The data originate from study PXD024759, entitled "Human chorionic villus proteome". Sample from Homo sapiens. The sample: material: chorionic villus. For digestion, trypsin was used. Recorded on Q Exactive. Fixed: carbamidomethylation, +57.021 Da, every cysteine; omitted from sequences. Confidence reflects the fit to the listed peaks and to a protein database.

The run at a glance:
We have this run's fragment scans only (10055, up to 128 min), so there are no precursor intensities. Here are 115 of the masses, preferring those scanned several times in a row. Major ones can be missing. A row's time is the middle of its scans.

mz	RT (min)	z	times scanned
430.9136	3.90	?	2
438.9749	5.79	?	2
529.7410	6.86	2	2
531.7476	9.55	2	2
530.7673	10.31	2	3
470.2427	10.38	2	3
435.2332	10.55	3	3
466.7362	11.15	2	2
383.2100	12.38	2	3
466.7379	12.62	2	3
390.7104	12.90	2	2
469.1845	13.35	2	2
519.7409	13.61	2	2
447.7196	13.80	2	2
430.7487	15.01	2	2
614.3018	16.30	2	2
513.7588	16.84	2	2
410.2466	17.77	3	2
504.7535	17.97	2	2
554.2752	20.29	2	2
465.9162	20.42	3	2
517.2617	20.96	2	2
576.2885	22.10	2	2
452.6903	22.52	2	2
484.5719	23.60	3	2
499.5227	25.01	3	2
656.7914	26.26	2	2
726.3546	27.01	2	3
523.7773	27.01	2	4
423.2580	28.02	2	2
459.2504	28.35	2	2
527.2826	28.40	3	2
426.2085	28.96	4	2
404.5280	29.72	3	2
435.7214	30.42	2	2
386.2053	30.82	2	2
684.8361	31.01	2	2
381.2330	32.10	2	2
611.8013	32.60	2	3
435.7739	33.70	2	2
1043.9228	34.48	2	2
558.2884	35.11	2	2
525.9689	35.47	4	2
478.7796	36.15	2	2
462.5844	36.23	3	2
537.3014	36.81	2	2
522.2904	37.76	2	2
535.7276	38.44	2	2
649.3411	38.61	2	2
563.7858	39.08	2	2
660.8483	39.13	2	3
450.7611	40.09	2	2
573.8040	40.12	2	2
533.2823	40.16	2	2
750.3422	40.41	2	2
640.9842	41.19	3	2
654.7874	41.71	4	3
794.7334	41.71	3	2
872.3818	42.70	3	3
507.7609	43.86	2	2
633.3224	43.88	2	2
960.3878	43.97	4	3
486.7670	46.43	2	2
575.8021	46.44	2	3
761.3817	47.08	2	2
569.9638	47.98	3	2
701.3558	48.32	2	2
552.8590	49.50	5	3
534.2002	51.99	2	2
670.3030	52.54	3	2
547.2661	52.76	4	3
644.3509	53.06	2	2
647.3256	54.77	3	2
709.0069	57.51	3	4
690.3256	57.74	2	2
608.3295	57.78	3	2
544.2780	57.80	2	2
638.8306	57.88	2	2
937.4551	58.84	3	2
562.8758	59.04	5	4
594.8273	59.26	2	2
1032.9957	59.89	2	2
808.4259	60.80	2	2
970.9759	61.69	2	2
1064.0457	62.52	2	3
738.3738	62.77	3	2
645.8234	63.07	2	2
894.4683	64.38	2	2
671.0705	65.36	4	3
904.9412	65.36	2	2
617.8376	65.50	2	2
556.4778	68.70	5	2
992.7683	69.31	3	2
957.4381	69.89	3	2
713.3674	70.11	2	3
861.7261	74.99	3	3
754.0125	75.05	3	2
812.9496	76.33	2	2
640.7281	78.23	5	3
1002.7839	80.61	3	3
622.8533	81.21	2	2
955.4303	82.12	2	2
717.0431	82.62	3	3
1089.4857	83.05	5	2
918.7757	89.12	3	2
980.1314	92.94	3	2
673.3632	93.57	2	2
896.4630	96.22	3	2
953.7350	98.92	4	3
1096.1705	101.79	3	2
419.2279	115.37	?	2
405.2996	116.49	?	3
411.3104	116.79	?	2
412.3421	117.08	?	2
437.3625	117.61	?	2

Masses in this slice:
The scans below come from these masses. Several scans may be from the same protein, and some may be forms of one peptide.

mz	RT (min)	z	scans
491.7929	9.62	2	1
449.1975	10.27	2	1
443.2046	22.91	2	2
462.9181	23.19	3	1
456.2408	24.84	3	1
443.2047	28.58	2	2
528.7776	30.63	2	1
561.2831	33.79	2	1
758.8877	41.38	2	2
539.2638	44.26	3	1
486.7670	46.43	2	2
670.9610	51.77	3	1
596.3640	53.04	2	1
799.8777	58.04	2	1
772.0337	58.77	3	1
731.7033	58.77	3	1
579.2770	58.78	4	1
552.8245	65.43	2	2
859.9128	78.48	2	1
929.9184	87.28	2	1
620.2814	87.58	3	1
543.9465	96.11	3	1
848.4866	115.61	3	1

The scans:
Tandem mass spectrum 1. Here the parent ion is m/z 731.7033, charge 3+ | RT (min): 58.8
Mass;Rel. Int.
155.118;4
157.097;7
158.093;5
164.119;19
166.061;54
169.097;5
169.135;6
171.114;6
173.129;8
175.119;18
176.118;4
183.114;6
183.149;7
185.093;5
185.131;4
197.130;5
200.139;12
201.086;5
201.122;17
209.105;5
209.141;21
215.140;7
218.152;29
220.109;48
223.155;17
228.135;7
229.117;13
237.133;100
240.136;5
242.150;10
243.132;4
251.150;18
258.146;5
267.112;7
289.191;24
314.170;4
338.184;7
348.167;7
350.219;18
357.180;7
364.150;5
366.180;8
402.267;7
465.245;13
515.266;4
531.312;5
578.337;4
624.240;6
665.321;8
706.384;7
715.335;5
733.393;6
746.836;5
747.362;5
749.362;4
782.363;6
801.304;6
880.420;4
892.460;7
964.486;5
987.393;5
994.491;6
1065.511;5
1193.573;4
Peak labels: 218.152 = y2; 289.191 = y3; 402.267 = y4; 531.312 = y5; 994.491 = y9; 1065.511 = y10; 237.133 = b2; 350.219 = b3; 465.245 = b4; 578.337 = b5; 706.384 = b6; 200.139 = y2-H2O; 201.122 = y2-NH3; 209.141 = a2; 314.170 = internal AEI; 364.150 = internal YAE; 366.180 = internal HLD
Top candidate: VHLDIQVGEHANDYAEIAAK
Match confidence: 99%
Other contenders: n/a

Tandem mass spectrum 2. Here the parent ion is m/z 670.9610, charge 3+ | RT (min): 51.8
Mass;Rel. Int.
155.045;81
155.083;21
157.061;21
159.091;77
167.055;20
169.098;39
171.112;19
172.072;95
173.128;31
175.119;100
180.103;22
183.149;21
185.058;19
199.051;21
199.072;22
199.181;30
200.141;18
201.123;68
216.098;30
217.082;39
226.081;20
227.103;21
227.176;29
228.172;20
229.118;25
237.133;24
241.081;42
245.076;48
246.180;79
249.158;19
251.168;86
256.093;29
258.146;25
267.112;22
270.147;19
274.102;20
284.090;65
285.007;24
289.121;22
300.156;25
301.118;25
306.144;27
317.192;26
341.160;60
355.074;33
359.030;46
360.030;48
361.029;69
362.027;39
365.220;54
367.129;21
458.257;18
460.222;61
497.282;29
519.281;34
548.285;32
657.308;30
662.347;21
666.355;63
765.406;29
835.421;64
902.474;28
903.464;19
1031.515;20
Peak labels: 246.180 = y2; 519.281 = y5; 666.355 = y6; 765.406 = y7; 902.474 = y8; 1031.515 = y9; 172.072 = b2; 301.118 = b3; 228.172 = y2-H2O; 155.045 = b2-NH3; 284.090 = b3-NH3; 256.093 = internal SGE-H2O; 274.102 = internal SGE
Top candidate: GNEEGDSSGFEHVFSGEVK
Match confidence: 90%
Other contenders: n/a

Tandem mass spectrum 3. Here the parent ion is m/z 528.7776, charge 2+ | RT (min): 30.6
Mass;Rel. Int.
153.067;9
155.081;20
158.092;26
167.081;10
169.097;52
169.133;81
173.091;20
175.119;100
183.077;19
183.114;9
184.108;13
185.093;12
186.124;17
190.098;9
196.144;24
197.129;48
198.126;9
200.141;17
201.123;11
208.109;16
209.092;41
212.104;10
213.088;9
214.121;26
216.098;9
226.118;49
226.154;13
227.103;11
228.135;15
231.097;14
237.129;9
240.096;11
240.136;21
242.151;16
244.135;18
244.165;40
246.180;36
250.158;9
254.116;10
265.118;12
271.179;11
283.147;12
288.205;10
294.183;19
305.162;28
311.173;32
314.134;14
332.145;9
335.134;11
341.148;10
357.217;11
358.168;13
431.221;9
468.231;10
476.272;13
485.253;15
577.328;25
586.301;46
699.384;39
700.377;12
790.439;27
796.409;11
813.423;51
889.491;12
Peak labels: 175.119 = y1; 485.253 = y3; 586.301 = y4; 699.384 = y5; 813.423 = y6; 358.168 = b3; 158.092 = y1-NH3; 305.162 = y2-NH3; 468.231 = y3-NH3; 796.409 = y6-NH3; 226.118 = b2-H2O; 227.103 = b2-NH3; 341.148 = b3-NH3
Top candidate: DKNITYFR
Match confidence: 99%
Other contenders: n/a

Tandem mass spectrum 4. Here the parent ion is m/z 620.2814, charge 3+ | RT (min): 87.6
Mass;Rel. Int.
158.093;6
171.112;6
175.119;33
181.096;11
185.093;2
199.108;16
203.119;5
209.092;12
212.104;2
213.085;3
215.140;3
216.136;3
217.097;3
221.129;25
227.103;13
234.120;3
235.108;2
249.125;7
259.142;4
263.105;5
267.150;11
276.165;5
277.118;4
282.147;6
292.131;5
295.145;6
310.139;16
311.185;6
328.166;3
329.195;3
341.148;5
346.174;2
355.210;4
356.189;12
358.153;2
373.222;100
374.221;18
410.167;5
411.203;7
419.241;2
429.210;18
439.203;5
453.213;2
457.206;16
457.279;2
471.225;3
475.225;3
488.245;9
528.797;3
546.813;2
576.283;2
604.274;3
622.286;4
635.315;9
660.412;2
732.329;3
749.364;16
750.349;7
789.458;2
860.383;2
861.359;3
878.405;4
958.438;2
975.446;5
Peak labels: 175.119 = y1; 276.165 = y2; 373.222 = y3; 488.245 = y4; 635.315 = y5; 749.364 = y6; 878.405 = y7; 975.446 = y8; 227.103 = b2; 475.225 = b4; 622.286 = b5; 158.093 = y1-NH3; 259.142 = y2-NH3; 355.210 = y3-H2O; 356.189 = y3-NH3; 471.225 = y4-NH3; 732.329 = y6-NH3; 860.383 = y7-H2O; 861.359 = y7-NH3; 958.438 = y8-NH3; 209.092 = b2-H2O; 310.139 = b3-H2O; 457.206 = b4-H2O; 604.274 = b5-H2O; 199.108 = a2; 185.093 = internal DP-CO; 213.085 = internal DP; 221.129 = internal TF-CO; 235.108 = internal FD-CO; 249.125 = internal TF; 263.105 = internal FD; 267.150 = internal FF-CO; 295.145 = internal FF; 328.166 = internal PTF-H2O; 341.148 = internal PEN; 346.174 = internal PTF
Top candidate: EPTFFFDPENFDPTR
Match confidence: 99%
Other contenders: n/a

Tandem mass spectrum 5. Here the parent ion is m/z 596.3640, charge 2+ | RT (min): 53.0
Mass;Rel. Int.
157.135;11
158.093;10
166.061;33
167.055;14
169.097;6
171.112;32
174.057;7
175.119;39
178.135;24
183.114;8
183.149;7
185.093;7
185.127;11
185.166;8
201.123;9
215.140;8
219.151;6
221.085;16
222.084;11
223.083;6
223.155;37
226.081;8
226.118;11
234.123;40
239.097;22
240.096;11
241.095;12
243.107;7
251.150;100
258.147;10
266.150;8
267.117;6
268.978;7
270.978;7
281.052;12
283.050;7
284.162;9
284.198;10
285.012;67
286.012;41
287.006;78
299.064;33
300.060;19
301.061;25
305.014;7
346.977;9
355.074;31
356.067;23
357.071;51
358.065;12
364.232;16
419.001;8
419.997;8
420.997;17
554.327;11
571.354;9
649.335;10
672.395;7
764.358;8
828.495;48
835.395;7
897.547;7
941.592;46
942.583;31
Peak labels: no assignments
Top candidate: unassigned

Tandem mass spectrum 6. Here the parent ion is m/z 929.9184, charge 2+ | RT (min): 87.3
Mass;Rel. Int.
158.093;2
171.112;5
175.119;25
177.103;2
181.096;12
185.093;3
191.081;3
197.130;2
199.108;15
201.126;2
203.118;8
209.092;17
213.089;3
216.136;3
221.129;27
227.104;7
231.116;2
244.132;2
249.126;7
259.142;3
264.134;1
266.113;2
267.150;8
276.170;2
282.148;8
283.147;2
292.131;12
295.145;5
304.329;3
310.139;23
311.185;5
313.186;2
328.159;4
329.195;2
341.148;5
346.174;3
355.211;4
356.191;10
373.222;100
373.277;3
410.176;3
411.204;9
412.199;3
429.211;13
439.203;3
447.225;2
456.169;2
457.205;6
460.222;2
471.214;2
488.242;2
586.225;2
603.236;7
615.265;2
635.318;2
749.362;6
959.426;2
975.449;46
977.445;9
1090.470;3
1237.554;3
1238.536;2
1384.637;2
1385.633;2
The same neutral mass as scan 4, at another charge and at about the same time. Recurring here: that scan's b2, y1, y2, y3, y4, y5, y6 and y8.
Peak labels: 175.119 = y1; 276.170 = y2; 373.222 = y3; 488.242 = y4; 635.318 = y5; 749.362 = y6; 975.449 = y8; 1090.470 = y9; 1237.554 = y10; 1384.637 = y11; 227.104 = b2; 158.093 = y1-NH3; 259.142 = y2-NH3; 355.211 = y3-H2O; 356.191 = y3-NH3; 471.214 = y4-NH3; 209.092 = b2-H2O; 310.139 = b3-H2O; 457.205 = b4-H2O; 199.108 = a2; 185.093 = internal DP-CO; 213.089 = internal DP; 221.129 = internal TF-CO; 231.116 = internal TF-H2O; 249.126 = internal TF; 267.150 = internal FF-CO; 295.145 = internal FF; 341.148 = internal PEN; 410.176 = internal FFD; 1385.633 = y11 13C
Top candidate: EPTFFFDPENFDPTR
Match confidence: 99%
Other contenders: n/a

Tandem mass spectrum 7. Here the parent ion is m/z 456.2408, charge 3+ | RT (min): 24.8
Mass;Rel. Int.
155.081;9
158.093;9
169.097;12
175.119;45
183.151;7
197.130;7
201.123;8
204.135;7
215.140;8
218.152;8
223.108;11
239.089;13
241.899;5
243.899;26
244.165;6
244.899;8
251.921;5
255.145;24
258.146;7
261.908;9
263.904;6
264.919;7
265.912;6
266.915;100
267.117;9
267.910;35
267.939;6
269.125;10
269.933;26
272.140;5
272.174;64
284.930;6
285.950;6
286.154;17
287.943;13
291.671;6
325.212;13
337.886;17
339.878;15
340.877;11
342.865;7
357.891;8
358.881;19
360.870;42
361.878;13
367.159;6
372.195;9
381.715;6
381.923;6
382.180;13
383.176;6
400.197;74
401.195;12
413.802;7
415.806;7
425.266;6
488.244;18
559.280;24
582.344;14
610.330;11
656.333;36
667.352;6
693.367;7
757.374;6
Peak labels: 175.119 = y1; 272.174 = y2; 488.244 = y4; 559.280 = y5; 656.333 = y6; 757.374 = y7; 286.154 = b2; 400.197 = b3; 610.330 = b5; 158.093 = y1-NH3; 255.145 = y2-NH3; 269.125 = b2-NH3; 382.180 = b3-H2O; 693.367 = b6-H2O; 372.195 = a3
Top candidate: ERNPLTPASEPR
Match confidence: 99%
Other contenders: n/a

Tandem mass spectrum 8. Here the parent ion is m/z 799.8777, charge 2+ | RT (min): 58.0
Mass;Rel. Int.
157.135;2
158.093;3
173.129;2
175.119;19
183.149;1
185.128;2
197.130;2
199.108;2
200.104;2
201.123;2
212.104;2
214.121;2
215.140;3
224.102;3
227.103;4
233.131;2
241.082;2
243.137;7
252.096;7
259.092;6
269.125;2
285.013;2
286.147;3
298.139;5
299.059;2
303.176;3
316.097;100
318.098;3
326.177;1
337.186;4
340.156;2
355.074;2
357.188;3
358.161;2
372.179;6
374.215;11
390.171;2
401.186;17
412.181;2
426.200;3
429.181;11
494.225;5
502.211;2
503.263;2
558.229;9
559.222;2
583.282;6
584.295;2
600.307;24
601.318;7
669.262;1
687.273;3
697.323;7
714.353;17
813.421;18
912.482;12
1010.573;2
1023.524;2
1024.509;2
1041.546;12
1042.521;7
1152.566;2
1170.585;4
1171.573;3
Peak labels: 175.119 = y1; 303.176 = y2; 374.215 = y3; 503.263 = y4; 600.307 = y5; 714.353 = y6; 813.421 = y7; 912.482 = y8; 1041.546 = y9; 1170.585 = y10; 316.097 = b3; 429.181 = b4; 558.229 = b5; 687.273 = b6; 158.093 = y1-NH3; 286.147 = y2-NH3; 357.188 = y3-NH3; 583.282 = y5-NH3; 697.323 = y6-NH3; 1023.524 = y9-H2O; 1024.509 = y9-NH3; 1152.566 = y10-H2O; 252.096 = b3-CH4SO; 494.225 = b5-CH4SO; 669.262 = b6-H2O; 401.186 = a4; 199.108 = internal PE-CO; 200.104 = internal AQ; 212.104 = internal NP; 214.121 = internal VN; 215.140 = internal LE-CO; 227.103 = internal PE; 241.082 = internal EE-H2O; 243.137 = internal LE; 259.092 = internal EE; 298.139 = internal PEA; 358.161 = internal EEV; 372.179 = internal LEE; 390.171 = internal M[Oxidation]LE; 412.181 = internal NPEA; 426.200 = internal PEAQ
Top candidate: [Gln->pyro-Glu]-QGM[Oxidation]LEEVVNPEAQR
Match confidence: 99%
Other contenders: n/a

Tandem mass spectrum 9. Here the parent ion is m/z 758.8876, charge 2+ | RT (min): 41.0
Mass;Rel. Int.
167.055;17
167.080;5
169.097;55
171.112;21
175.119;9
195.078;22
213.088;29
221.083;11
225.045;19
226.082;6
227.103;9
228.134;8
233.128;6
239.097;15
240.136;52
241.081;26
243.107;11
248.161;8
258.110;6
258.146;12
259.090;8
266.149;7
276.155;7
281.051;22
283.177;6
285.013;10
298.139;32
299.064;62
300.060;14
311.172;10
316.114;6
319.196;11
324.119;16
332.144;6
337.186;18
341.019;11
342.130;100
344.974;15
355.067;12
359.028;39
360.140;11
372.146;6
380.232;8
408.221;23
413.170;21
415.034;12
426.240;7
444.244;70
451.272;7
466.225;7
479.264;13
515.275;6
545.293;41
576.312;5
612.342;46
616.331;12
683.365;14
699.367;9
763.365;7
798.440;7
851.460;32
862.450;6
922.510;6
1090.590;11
Peak labels: 248.161 = y2; 319.196 = y3; 545.293 = y5; 616.331 = y6; 763.365 = y7; 171.112 = b2; 699.367 = y7-CH4SO; 798.440 = y8-CH4SO; 380.232 = b4-H2O
Top candidate: VALNQEVM[Oxidation]APEATK
Match confidence: 90%
Other contenders: n/a

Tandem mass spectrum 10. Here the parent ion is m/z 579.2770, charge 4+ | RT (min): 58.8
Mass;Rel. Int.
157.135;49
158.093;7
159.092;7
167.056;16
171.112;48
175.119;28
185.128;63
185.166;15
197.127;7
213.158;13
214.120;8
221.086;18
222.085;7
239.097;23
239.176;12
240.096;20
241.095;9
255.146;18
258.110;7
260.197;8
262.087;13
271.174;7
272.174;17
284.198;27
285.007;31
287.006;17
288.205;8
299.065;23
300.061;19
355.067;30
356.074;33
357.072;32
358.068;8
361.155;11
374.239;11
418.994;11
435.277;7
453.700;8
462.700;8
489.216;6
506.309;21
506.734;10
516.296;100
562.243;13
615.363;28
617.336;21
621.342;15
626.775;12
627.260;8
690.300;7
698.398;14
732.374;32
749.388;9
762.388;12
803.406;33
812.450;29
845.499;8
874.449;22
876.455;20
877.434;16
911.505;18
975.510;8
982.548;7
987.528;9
Peak labels: 175.119 = y1; 288.205 = y2; 435.277 = y3; 506.309 = y4; 621.342 = y5; 749.388 = y6; 690.300 = b7; 462.700 = b9²⁺; 562.243 = b11²⁺; 626.775 = b12²⁺; 158.093 = y1-NH3; 271.174 = y2-NH3; 732.374 = y6-NH3; 453.700 = b9-H2O²⁺; 489.216 = b10-H2O²⁺
Top candidate: ATGHGEHFSAQELAEQDAFLR
Match confidence: 99%
Other contenders: n/a

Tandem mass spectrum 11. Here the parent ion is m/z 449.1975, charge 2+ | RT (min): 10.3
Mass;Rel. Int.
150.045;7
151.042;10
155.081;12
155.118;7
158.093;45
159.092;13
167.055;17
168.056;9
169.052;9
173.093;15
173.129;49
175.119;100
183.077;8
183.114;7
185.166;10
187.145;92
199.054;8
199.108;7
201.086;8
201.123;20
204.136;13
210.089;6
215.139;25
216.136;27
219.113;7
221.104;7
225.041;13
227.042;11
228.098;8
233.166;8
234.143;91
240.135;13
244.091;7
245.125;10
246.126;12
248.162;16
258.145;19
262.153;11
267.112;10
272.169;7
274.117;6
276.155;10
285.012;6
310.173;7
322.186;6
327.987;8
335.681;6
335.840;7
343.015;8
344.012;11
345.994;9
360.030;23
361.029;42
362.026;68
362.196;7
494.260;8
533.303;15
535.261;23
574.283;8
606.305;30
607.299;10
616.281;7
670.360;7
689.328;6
Peak labels: 175.119 = y1; 262.153 = y2; 535.261 = y4; 606.305 = y5; 158.093 = y1-NH3; 245.125 = y2-NH3; 228.098 = b3-CH4SO; 159.092 = imm(W)
Top candidate: SGM[Oxidation]ASWSR
Match confidence: 98%
Other contenders: n/a

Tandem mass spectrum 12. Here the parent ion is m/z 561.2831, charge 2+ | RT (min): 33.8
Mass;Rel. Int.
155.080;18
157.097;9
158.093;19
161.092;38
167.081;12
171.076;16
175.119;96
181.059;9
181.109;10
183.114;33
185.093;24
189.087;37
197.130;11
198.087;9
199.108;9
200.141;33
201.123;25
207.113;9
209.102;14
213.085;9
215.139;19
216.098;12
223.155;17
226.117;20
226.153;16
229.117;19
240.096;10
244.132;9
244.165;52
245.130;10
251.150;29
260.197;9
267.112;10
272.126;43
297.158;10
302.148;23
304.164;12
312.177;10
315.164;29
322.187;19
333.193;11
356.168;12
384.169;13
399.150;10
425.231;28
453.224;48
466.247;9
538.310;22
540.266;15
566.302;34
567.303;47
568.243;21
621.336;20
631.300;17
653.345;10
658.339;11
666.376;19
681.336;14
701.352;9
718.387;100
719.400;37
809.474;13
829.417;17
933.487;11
Peak labels: 175.119 = y1; 304.164 = y2; 621.336 = y5; 718.387 = y6; 933.487 = y8; 189.087 = b2; 158.093 = y1-NH3; 701.352 = y6-NH3; 829.417 = y7-NH3; 171.076 = b2-H2O; 161.092 = a2; 302.148 = internal PGF
Top candidate: TSSQPGFLER
Match confidence: 99%
Other contenders: n/a

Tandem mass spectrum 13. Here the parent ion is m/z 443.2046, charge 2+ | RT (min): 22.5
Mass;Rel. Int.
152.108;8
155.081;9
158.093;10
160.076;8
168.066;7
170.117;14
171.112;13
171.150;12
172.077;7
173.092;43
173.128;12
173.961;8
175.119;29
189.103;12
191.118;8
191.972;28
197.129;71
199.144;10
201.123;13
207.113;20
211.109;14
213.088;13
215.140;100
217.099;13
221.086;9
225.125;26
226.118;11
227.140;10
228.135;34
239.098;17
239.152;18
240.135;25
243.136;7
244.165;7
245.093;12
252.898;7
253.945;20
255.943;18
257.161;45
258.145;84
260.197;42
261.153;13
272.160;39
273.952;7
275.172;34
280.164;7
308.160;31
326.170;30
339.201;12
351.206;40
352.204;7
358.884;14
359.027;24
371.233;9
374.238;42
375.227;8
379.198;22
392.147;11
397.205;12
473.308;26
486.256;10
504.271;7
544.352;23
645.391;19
Peak labels: 260.197 = y2; 375.227 = y3; 504.271 = y4; 326.170 = y5²⁺; 486.256 = y4-H2O
Top candidate: M[Oxidation]SFEDIK
Match confidence: 90%
Other contenders: n/a

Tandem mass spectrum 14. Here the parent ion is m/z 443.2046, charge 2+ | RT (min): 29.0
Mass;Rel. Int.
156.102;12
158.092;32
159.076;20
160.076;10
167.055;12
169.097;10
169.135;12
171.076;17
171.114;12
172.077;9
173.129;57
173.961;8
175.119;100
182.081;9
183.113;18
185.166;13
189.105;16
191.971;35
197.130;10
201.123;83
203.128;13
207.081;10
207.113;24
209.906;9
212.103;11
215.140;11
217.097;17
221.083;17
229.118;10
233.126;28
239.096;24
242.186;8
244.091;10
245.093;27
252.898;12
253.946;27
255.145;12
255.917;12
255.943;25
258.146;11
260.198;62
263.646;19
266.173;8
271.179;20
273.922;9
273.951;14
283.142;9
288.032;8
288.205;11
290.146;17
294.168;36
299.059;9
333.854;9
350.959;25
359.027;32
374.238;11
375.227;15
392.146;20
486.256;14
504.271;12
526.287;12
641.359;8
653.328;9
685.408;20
The same precursor as scan 13, but 7 min later. The peaks in common include that scan's y2, y3 and y4.
Peak labels: 260.198 = y2; 375.227 = y3; 504.271 = y4; 242.186 = y2-H2O; 486.256 = y4-H2O; 171.076 = b2-CH4SO; 207.081 = a2
Top candidate: M[Oxidation]SFEDIK
Match confidence: 90%
Other contenders: n/a

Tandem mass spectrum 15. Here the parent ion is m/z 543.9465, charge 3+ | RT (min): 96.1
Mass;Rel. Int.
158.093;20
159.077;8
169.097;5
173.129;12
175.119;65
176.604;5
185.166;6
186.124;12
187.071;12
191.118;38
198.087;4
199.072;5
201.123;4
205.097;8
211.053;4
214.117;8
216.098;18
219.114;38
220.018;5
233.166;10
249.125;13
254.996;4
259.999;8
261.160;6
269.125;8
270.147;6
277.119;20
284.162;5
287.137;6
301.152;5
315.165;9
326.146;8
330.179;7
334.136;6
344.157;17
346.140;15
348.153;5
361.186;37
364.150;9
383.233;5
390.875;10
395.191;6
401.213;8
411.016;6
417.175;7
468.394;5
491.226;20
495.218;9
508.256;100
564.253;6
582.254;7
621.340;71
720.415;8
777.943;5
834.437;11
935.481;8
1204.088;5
Peak labels: 175.119 = y1; 361.186 = y3; 508.256 = y4; 621.340 = y5; 720.415 = y6; 834.437 = y7; 935.481 = y8; 219.114 = b2; 495.218 = b4; 582.254 = b5; 158.093 = y1-NH3; 287.137 = y2-NH3; 344.157 = y3-NH3; 491.226 = y4-NH3; 564.253 = b5-H2O; 191.118 = a2; 159.077 = internal GE-CO; 173.129 = internal SI-CO; 186.124 = internal NV-CO; 187.071 = internal GE; 198.087 = internal TN-H2O; 201.123 = internal SI; 205.097 = internal FG; 214.117 = internal NV; 216.098 = internal TN; 233.166 = internal IF-CO; 249.125 = internal FE-CO; 261.160 = internal IF; 277.119 = internal FE; 315.165 = internal TNV; 346.140 = internal FES-H2O; 364.150 = internal FES
Top candidate: FAFESITNVIFGER
Match confidence: 99%
Other contenders: n/a

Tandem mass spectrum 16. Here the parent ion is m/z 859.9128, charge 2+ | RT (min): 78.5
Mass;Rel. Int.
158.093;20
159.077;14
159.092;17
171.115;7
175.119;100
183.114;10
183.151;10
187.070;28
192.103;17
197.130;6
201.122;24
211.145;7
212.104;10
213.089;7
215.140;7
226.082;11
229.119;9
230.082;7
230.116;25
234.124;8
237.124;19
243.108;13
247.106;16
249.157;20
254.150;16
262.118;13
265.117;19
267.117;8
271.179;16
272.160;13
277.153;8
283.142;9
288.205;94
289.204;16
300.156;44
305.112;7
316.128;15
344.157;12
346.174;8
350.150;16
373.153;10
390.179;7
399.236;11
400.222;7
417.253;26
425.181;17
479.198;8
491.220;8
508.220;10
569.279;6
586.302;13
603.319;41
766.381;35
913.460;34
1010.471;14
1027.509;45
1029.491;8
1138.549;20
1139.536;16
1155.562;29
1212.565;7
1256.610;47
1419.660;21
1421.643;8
Peak labels: 175.119 = y1; 288.205 = y2; 417.253 = y3; 603.319 = y4; 766.381 = y5; 913.460 = y6; 1027.509 = y7; 1155.562 = y8; 1256.610 = y9; 1419.660 = y10; 187.070 = b2; 300.156 = b3; 158.093 = y1-NH3; 271.179 = y2-NH3; 399.236 = y3-H2O; 400.222 = y3-NH3; 586.302 = y4-NH3; 1010.471 = y7-NH3; 1138.549 = y8-NH3; 569.279 = y8-H2O²⁺; 159.077 = a2; 272.160 = a3; 201.122 = internal DI-CO; 212.104 = internal TQ-H2O; 229.119 = internal DI; 230.116 = internal TQ; 234.124 = internal NF-CO; 237.124 = internal YT-CO; 243.108 = internal QN; 247.106 = internal YT-H2O; 262.118 = internal NF; 265.117 = internal YT; 277.153 = internal IY; 316.128 = internal WE; 344.157 = internal TQN; 350.150 = internal YW; 390.179 = internal QNF; 425.181 = internal NFY; 159.092 = imm(W)
Top candidate: ADIYTQNFYWELR
Match confidence: 99%
Other contenders: n/a

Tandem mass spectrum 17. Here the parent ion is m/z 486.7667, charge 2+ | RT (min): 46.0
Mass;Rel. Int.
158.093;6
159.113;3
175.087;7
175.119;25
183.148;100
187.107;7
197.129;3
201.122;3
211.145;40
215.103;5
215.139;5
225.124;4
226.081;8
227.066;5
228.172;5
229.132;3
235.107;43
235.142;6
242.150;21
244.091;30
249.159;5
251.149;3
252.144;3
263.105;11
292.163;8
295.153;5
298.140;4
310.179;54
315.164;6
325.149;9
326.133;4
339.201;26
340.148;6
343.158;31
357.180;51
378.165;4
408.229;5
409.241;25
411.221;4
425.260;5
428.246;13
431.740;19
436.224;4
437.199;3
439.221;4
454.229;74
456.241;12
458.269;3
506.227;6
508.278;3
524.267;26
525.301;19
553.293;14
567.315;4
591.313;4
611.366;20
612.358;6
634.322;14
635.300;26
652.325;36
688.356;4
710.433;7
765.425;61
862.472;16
Peak labels: 175.119 = y1; 425.260 = y3; 611.366 = y5; 710.433 = y6; 263.105 = b2; 158.093 = y1-NH3; 295.153 = y2-NH3; 408.229 = y3-NH3; 235.107 = a2
Top candidate: DFVSVLHR
Match confidence: 90%
Other contenders: n/a

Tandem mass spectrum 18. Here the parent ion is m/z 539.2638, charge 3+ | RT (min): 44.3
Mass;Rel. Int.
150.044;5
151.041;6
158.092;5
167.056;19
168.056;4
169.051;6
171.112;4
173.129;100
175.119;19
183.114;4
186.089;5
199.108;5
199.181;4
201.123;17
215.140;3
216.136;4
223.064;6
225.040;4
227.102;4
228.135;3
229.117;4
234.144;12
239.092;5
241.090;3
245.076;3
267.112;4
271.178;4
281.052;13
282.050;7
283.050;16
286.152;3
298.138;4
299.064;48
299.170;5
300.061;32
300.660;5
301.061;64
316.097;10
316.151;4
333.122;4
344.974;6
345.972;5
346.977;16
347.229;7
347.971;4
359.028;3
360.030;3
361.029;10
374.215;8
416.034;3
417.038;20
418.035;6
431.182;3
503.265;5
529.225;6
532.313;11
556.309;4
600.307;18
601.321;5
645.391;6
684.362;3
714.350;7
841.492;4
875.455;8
Compared with scan 8, this peptide measures about 17.03 Da heavier. Recurring here: scan 8's y1, y3, y4, y5 and y6. Moved by the same mass: that scan's b3 to 333.122.
Peak labels: 175.119 = y1; 374.215 = y3; 503.265 = y4; 600.307 = y5; 300.660 = y5²⁺; 714.350 = y6; 186.089 = b2; 333.122 = b3; 286.152 = y2-NH3; 316.097 = b3-NH3; 158.092 = a2
Top candidate: QGM[Oxidation]LEEVVNPEAQR
Match confidence: 90%
Other contenders: n/a
Probably co-isolated: SIDDIGGALSK, charge 2, m/z 538.29; its peaks: 201.123 = b2; 234.144 = y2; 316.151 = b3; 347.229 = y3; 532.313 = y6; 645.391 = y7

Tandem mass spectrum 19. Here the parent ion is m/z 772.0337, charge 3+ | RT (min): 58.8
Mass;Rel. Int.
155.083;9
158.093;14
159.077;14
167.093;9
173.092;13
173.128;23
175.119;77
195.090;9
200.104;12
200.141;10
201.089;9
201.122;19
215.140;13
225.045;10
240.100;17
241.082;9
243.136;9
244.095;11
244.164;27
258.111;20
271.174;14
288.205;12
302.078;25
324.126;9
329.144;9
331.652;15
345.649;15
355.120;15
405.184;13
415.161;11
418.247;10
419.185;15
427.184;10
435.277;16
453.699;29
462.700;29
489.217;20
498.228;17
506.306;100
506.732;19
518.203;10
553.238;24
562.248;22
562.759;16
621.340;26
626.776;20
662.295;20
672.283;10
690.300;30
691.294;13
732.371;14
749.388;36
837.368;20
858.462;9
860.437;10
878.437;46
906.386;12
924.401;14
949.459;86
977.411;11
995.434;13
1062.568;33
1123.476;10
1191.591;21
Same neutral mass as scan 10, in a different charge state and at about the same time. Shared peaks include scan 10's b11²⁺, b12²⁺, y1, y2, y3, y4, y5 and y6.
Peak labels: 175.119 = y1; 288.205 = y2; 435.277 = y3; 506.306 = y4; 621.340 = y5; 749.388 = y6; 878.437 = y7; 949.459 = y8; 1062.568 = y9; 1191.591 = y10; 173.092 = b2; 553.238 = b6; 690.300 = b7; 345.649 = b7²⁺; 837.368 = b8; 419.185 = b8²⁺; 924.401 = b9; 462.700 = b9²⁺; 995.434 = b10; 498.228 = b10²⁺; 1123.476 = b11; 562.248 = b11²⁺; 626.776 = b12²⁺; 158.093 = y1-NH3; 271.174 = y2-NH3; 418.247 = y3-NH3; 732.371 = y6-NH3; 860.437 = y7-H2O; 155.083 = b2-H2O; 672.283 = b7-H2O; 906.386 = b9-H2O; 453.699 = b9-H2O²⁺; 977.411 = b10-H2O; 489.217 = b10-H2O²⁺; 159.077 = internal TG; 167.093 = internal GH-CO; 195.090 = internal GH; 200.104 = internal AQ; 201.089 = internal AE; 215.140 = internal EL-CO; 243.136 = internal EL; 244.095 = internal QD; 329.144 = internal AQE
Top candidate: ATGHGEHFSAQELAEQDAFLR
Match confidence: 99%
Other contenders: n/a

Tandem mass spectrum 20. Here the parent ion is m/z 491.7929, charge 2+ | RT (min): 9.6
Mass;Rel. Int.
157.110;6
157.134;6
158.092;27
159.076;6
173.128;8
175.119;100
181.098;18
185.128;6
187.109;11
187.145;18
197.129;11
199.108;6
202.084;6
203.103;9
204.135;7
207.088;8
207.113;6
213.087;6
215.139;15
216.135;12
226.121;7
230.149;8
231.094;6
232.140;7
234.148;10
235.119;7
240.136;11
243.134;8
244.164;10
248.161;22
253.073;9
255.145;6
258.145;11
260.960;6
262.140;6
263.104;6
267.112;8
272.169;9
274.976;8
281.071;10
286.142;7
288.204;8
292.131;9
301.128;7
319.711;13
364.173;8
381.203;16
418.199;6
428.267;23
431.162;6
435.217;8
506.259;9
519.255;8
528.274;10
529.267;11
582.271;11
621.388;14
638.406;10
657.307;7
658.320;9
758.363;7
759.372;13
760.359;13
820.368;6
Peak labels: 175.119 = y1; 272.169 = y2; 638.406 = y5; 319.711 = y5²⁺; 258.145 = b3; 157.110 = y1-H2O; 158.092 = y1-NH3; 255.145 = y2-NH3; 621.388 = y5-NH3; 240.136 = b3-H2O; 230.149 = a3
Top candidate: GLSSRIPPR
Match confidence: 95%
Other contenders: n/a

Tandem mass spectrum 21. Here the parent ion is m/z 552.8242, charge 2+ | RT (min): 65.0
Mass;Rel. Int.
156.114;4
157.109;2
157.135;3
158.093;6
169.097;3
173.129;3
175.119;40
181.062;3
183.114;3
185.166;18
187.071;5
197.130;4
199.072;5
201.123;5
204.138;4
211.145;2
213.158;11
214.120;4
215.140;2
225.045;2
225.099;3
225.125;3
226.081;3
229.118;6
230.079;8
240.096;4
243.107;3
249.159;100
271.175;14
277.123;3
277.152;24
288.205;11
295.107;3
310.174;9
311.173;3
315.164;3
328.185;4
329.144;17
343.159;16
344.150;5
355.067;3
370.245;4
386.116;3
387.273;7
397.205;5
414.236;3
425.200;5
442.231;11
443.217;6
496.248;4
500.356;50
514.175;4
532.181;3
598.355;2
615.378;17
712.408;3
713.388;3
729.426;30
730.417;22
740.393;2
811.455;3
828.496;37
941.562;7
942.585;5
Peak labels: 175.119 = y1; 288.205 = y2; 387.273 = y3; 500.356 = y4; 615.378 = y5; 729.426 = y6; 828.496 = y7; 941.562 = y8; 277.152 = b2; 157.109 = y1-H2O; 158.093 = y1-NH3; 271.175 = y2-NH3; 370.245 = y3-NH3; 598.355 = y5-NH3; 712.408 = y6-NH3; 811.455 = y7-NH3; 249.159 = a2; 185.166 = internal LV-CO; 201.123 = internal DL-CO; 213.158 = internal LV; 214.120 = internal VN; 229.118 = internal DL; 230.079 = internal ND; 328.185 = internal DLV; 329.144 = internal VND; 343.159 = internal NDL; 442.231 = internal LVND
Top candidate: YLVNDLVLR
Match confidence: 99%
Other contenders: n/a

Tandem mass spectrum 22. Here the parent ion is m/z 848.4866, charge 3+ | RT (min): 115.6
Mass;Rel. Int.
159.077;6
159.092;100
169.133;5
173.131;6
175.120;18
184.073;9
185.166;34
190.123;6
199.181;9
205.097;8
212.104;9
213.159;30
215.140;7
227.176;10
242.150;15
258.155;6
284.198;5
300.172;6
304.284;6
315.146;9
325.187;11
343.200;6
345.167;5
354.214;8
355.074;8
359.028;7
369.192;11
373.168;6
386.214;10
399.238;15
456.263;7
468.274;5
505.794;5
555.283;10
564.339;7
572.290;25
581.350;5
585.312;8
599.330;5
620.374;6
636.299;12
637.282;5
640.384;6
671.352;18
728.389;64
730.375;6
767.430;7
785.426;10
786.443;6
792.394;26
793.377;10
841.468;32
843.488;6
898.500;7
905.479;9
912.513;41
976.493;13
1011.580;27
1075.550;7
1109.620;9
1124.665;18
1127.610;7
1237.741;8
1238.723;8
Peak labels: 175.120 = y1; 636.299 = y4; 792.394 = y6; 905.479 = y7; 976.493 = y8; 213.159 = b2; 399.238 = b3; 585.312 = b4; 785.426 = b6; 1127.610 = b9; 258.155 = y2-CH4SO; 386.214 = y3-CH4SO; 572.290 = y4-CH4SO; 841.468 = y7-CH4SO; 1237.741 = y11-CH4SO; 767.430 = b6-H2O; 1109.620 = b9-H2O; 185.166 = a2; 242.150 = internal AIG; 284.198 = internal LVA; 159.092 = imm(W)
Top candidate: VLWWSILQTLILVAIGVWQM[Oxidation]R selected as M+2
Match confidence: 95%
Other contenders: n/a

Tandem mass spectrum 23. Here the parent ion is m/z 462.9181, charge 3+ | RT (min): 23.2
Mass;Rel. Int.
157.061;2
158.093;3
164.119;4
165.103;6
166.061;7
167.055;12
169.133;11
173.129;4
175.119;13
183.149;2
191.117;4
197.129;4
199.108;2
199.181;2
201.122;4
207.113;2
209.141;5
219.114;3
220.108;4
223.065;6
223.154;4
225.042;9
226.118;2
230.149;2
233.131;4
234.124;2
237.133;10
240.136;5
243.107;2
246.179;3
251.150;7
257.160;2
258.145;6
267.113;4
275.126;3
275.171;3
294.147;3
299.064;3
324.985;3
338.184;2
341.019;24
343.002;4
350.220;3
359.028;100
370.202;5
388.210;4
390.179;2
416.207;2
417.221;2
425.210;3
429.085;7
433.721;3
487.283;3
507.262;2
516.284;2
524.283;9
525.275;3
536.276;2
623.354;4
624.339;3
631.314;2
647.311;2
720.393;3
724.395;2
Peak labels: 275.171 = y2; 536.276 = y4; 237.133 = b2; 350.220 = b3; 487.283 = b4; 624.339 = b5; 257.160 = y2-H2O; 258.145 = y2-NH3; 647.311 = y5-NH3; 209.141 = a2
Top candidate: VHLHHVQNFQK
Match confidence: 90%
Other contenders: n/a

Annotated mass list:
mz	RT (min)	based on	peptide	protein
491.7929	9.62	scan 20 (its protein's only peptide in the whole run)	GLSSRIPPR	PRRC2B (rests on one peptide)
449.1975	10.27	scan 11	SGM[Oxidation]ASWSR	STS
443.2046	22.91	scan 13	M[Oxidation]SFEDIK	CYP11A1
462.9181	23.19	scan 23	VHLHHVQNFQK	CYP11A1
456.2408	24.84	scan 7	ERNPLTPASEPR	STS
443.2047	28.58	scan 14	M[Oxidation]SFEDIK	CYP11A1
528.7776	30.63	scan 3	DKNITYFR	CYP11A1
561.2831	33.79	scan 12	TSSQPGFLER	TMEM43
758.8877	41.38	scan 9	VALNQEVM[Oxidation]APEATK	CYP11A1
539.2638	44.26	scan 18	QGM[Oxidation]LEEVVNPEAQR	CYP11A1
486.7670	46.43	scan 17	DFVSVLHR	CYP11A1
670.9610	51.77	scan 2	GNEEGDSSGFEHVFSGEVK	ENDOU
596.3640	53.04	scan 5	unlabelled	-
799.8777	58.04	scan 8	[Gln->pyro-Glu]-QGM[Oxidation]LEEVVNPEAQR	CYP11A1
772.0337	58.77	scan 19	ATGHGEHFSAQELAEQDAFLR	ENDOU
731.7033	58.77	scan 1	VHLDIQVGEHANDYAEIAAK	TMED9
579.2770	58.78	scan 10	ATGHGEHFSAQELAEQDAFLR	ENDOU
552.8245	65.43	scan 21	YLVNDLVLR	CYP11A1
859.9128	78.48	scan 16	ADIYTQNFYWELR	CYP11A1
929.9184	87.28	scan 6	EPTFFFDPENFDPTR	CYP11A1
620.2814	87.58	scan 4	EPTFFFDPENFDPTR	CYP11A1
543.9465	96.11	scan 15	FAFESITNVIFGER	CYP11A1
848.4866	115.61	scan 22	VLWWSILQTLILVAIGVWQM[Oxidation]R selected as M+2	TMED9

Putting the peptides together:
- Scans 1 and 22: 2 peptides of Transmembrane emp24 domain-containing protein 9 (TMED9, Q9BVK6). These scans cover residues 139-158 and 203-223 of its 235 residues.
- Scans 2, 10 and 19: 2 peptides of Uridylate-specific endoribonuclease (ENDOU, P21128). These scans cover residues 212-232 and 274-292 of its 410 residues.
- Scans 3, 4, 6, 8, 9, 13, 14, 15, 16, 17, 18, 21 and 23: 10 peptides of Cholesterol side-chain cleavage enzyme, mitochondrial (CYP11A1, P05108). These scans cover residues 74-84, 152-165, 177-184, 205-232, 277-289, 311-317, 397-405, 425-439 and 444-451 of its 521 residues.
- Scans 7 and 11: 2 peptides of Steryl-sulfatase (STS, P08842). These scans cover residues 91-98 and 511-522 of its 583 residues.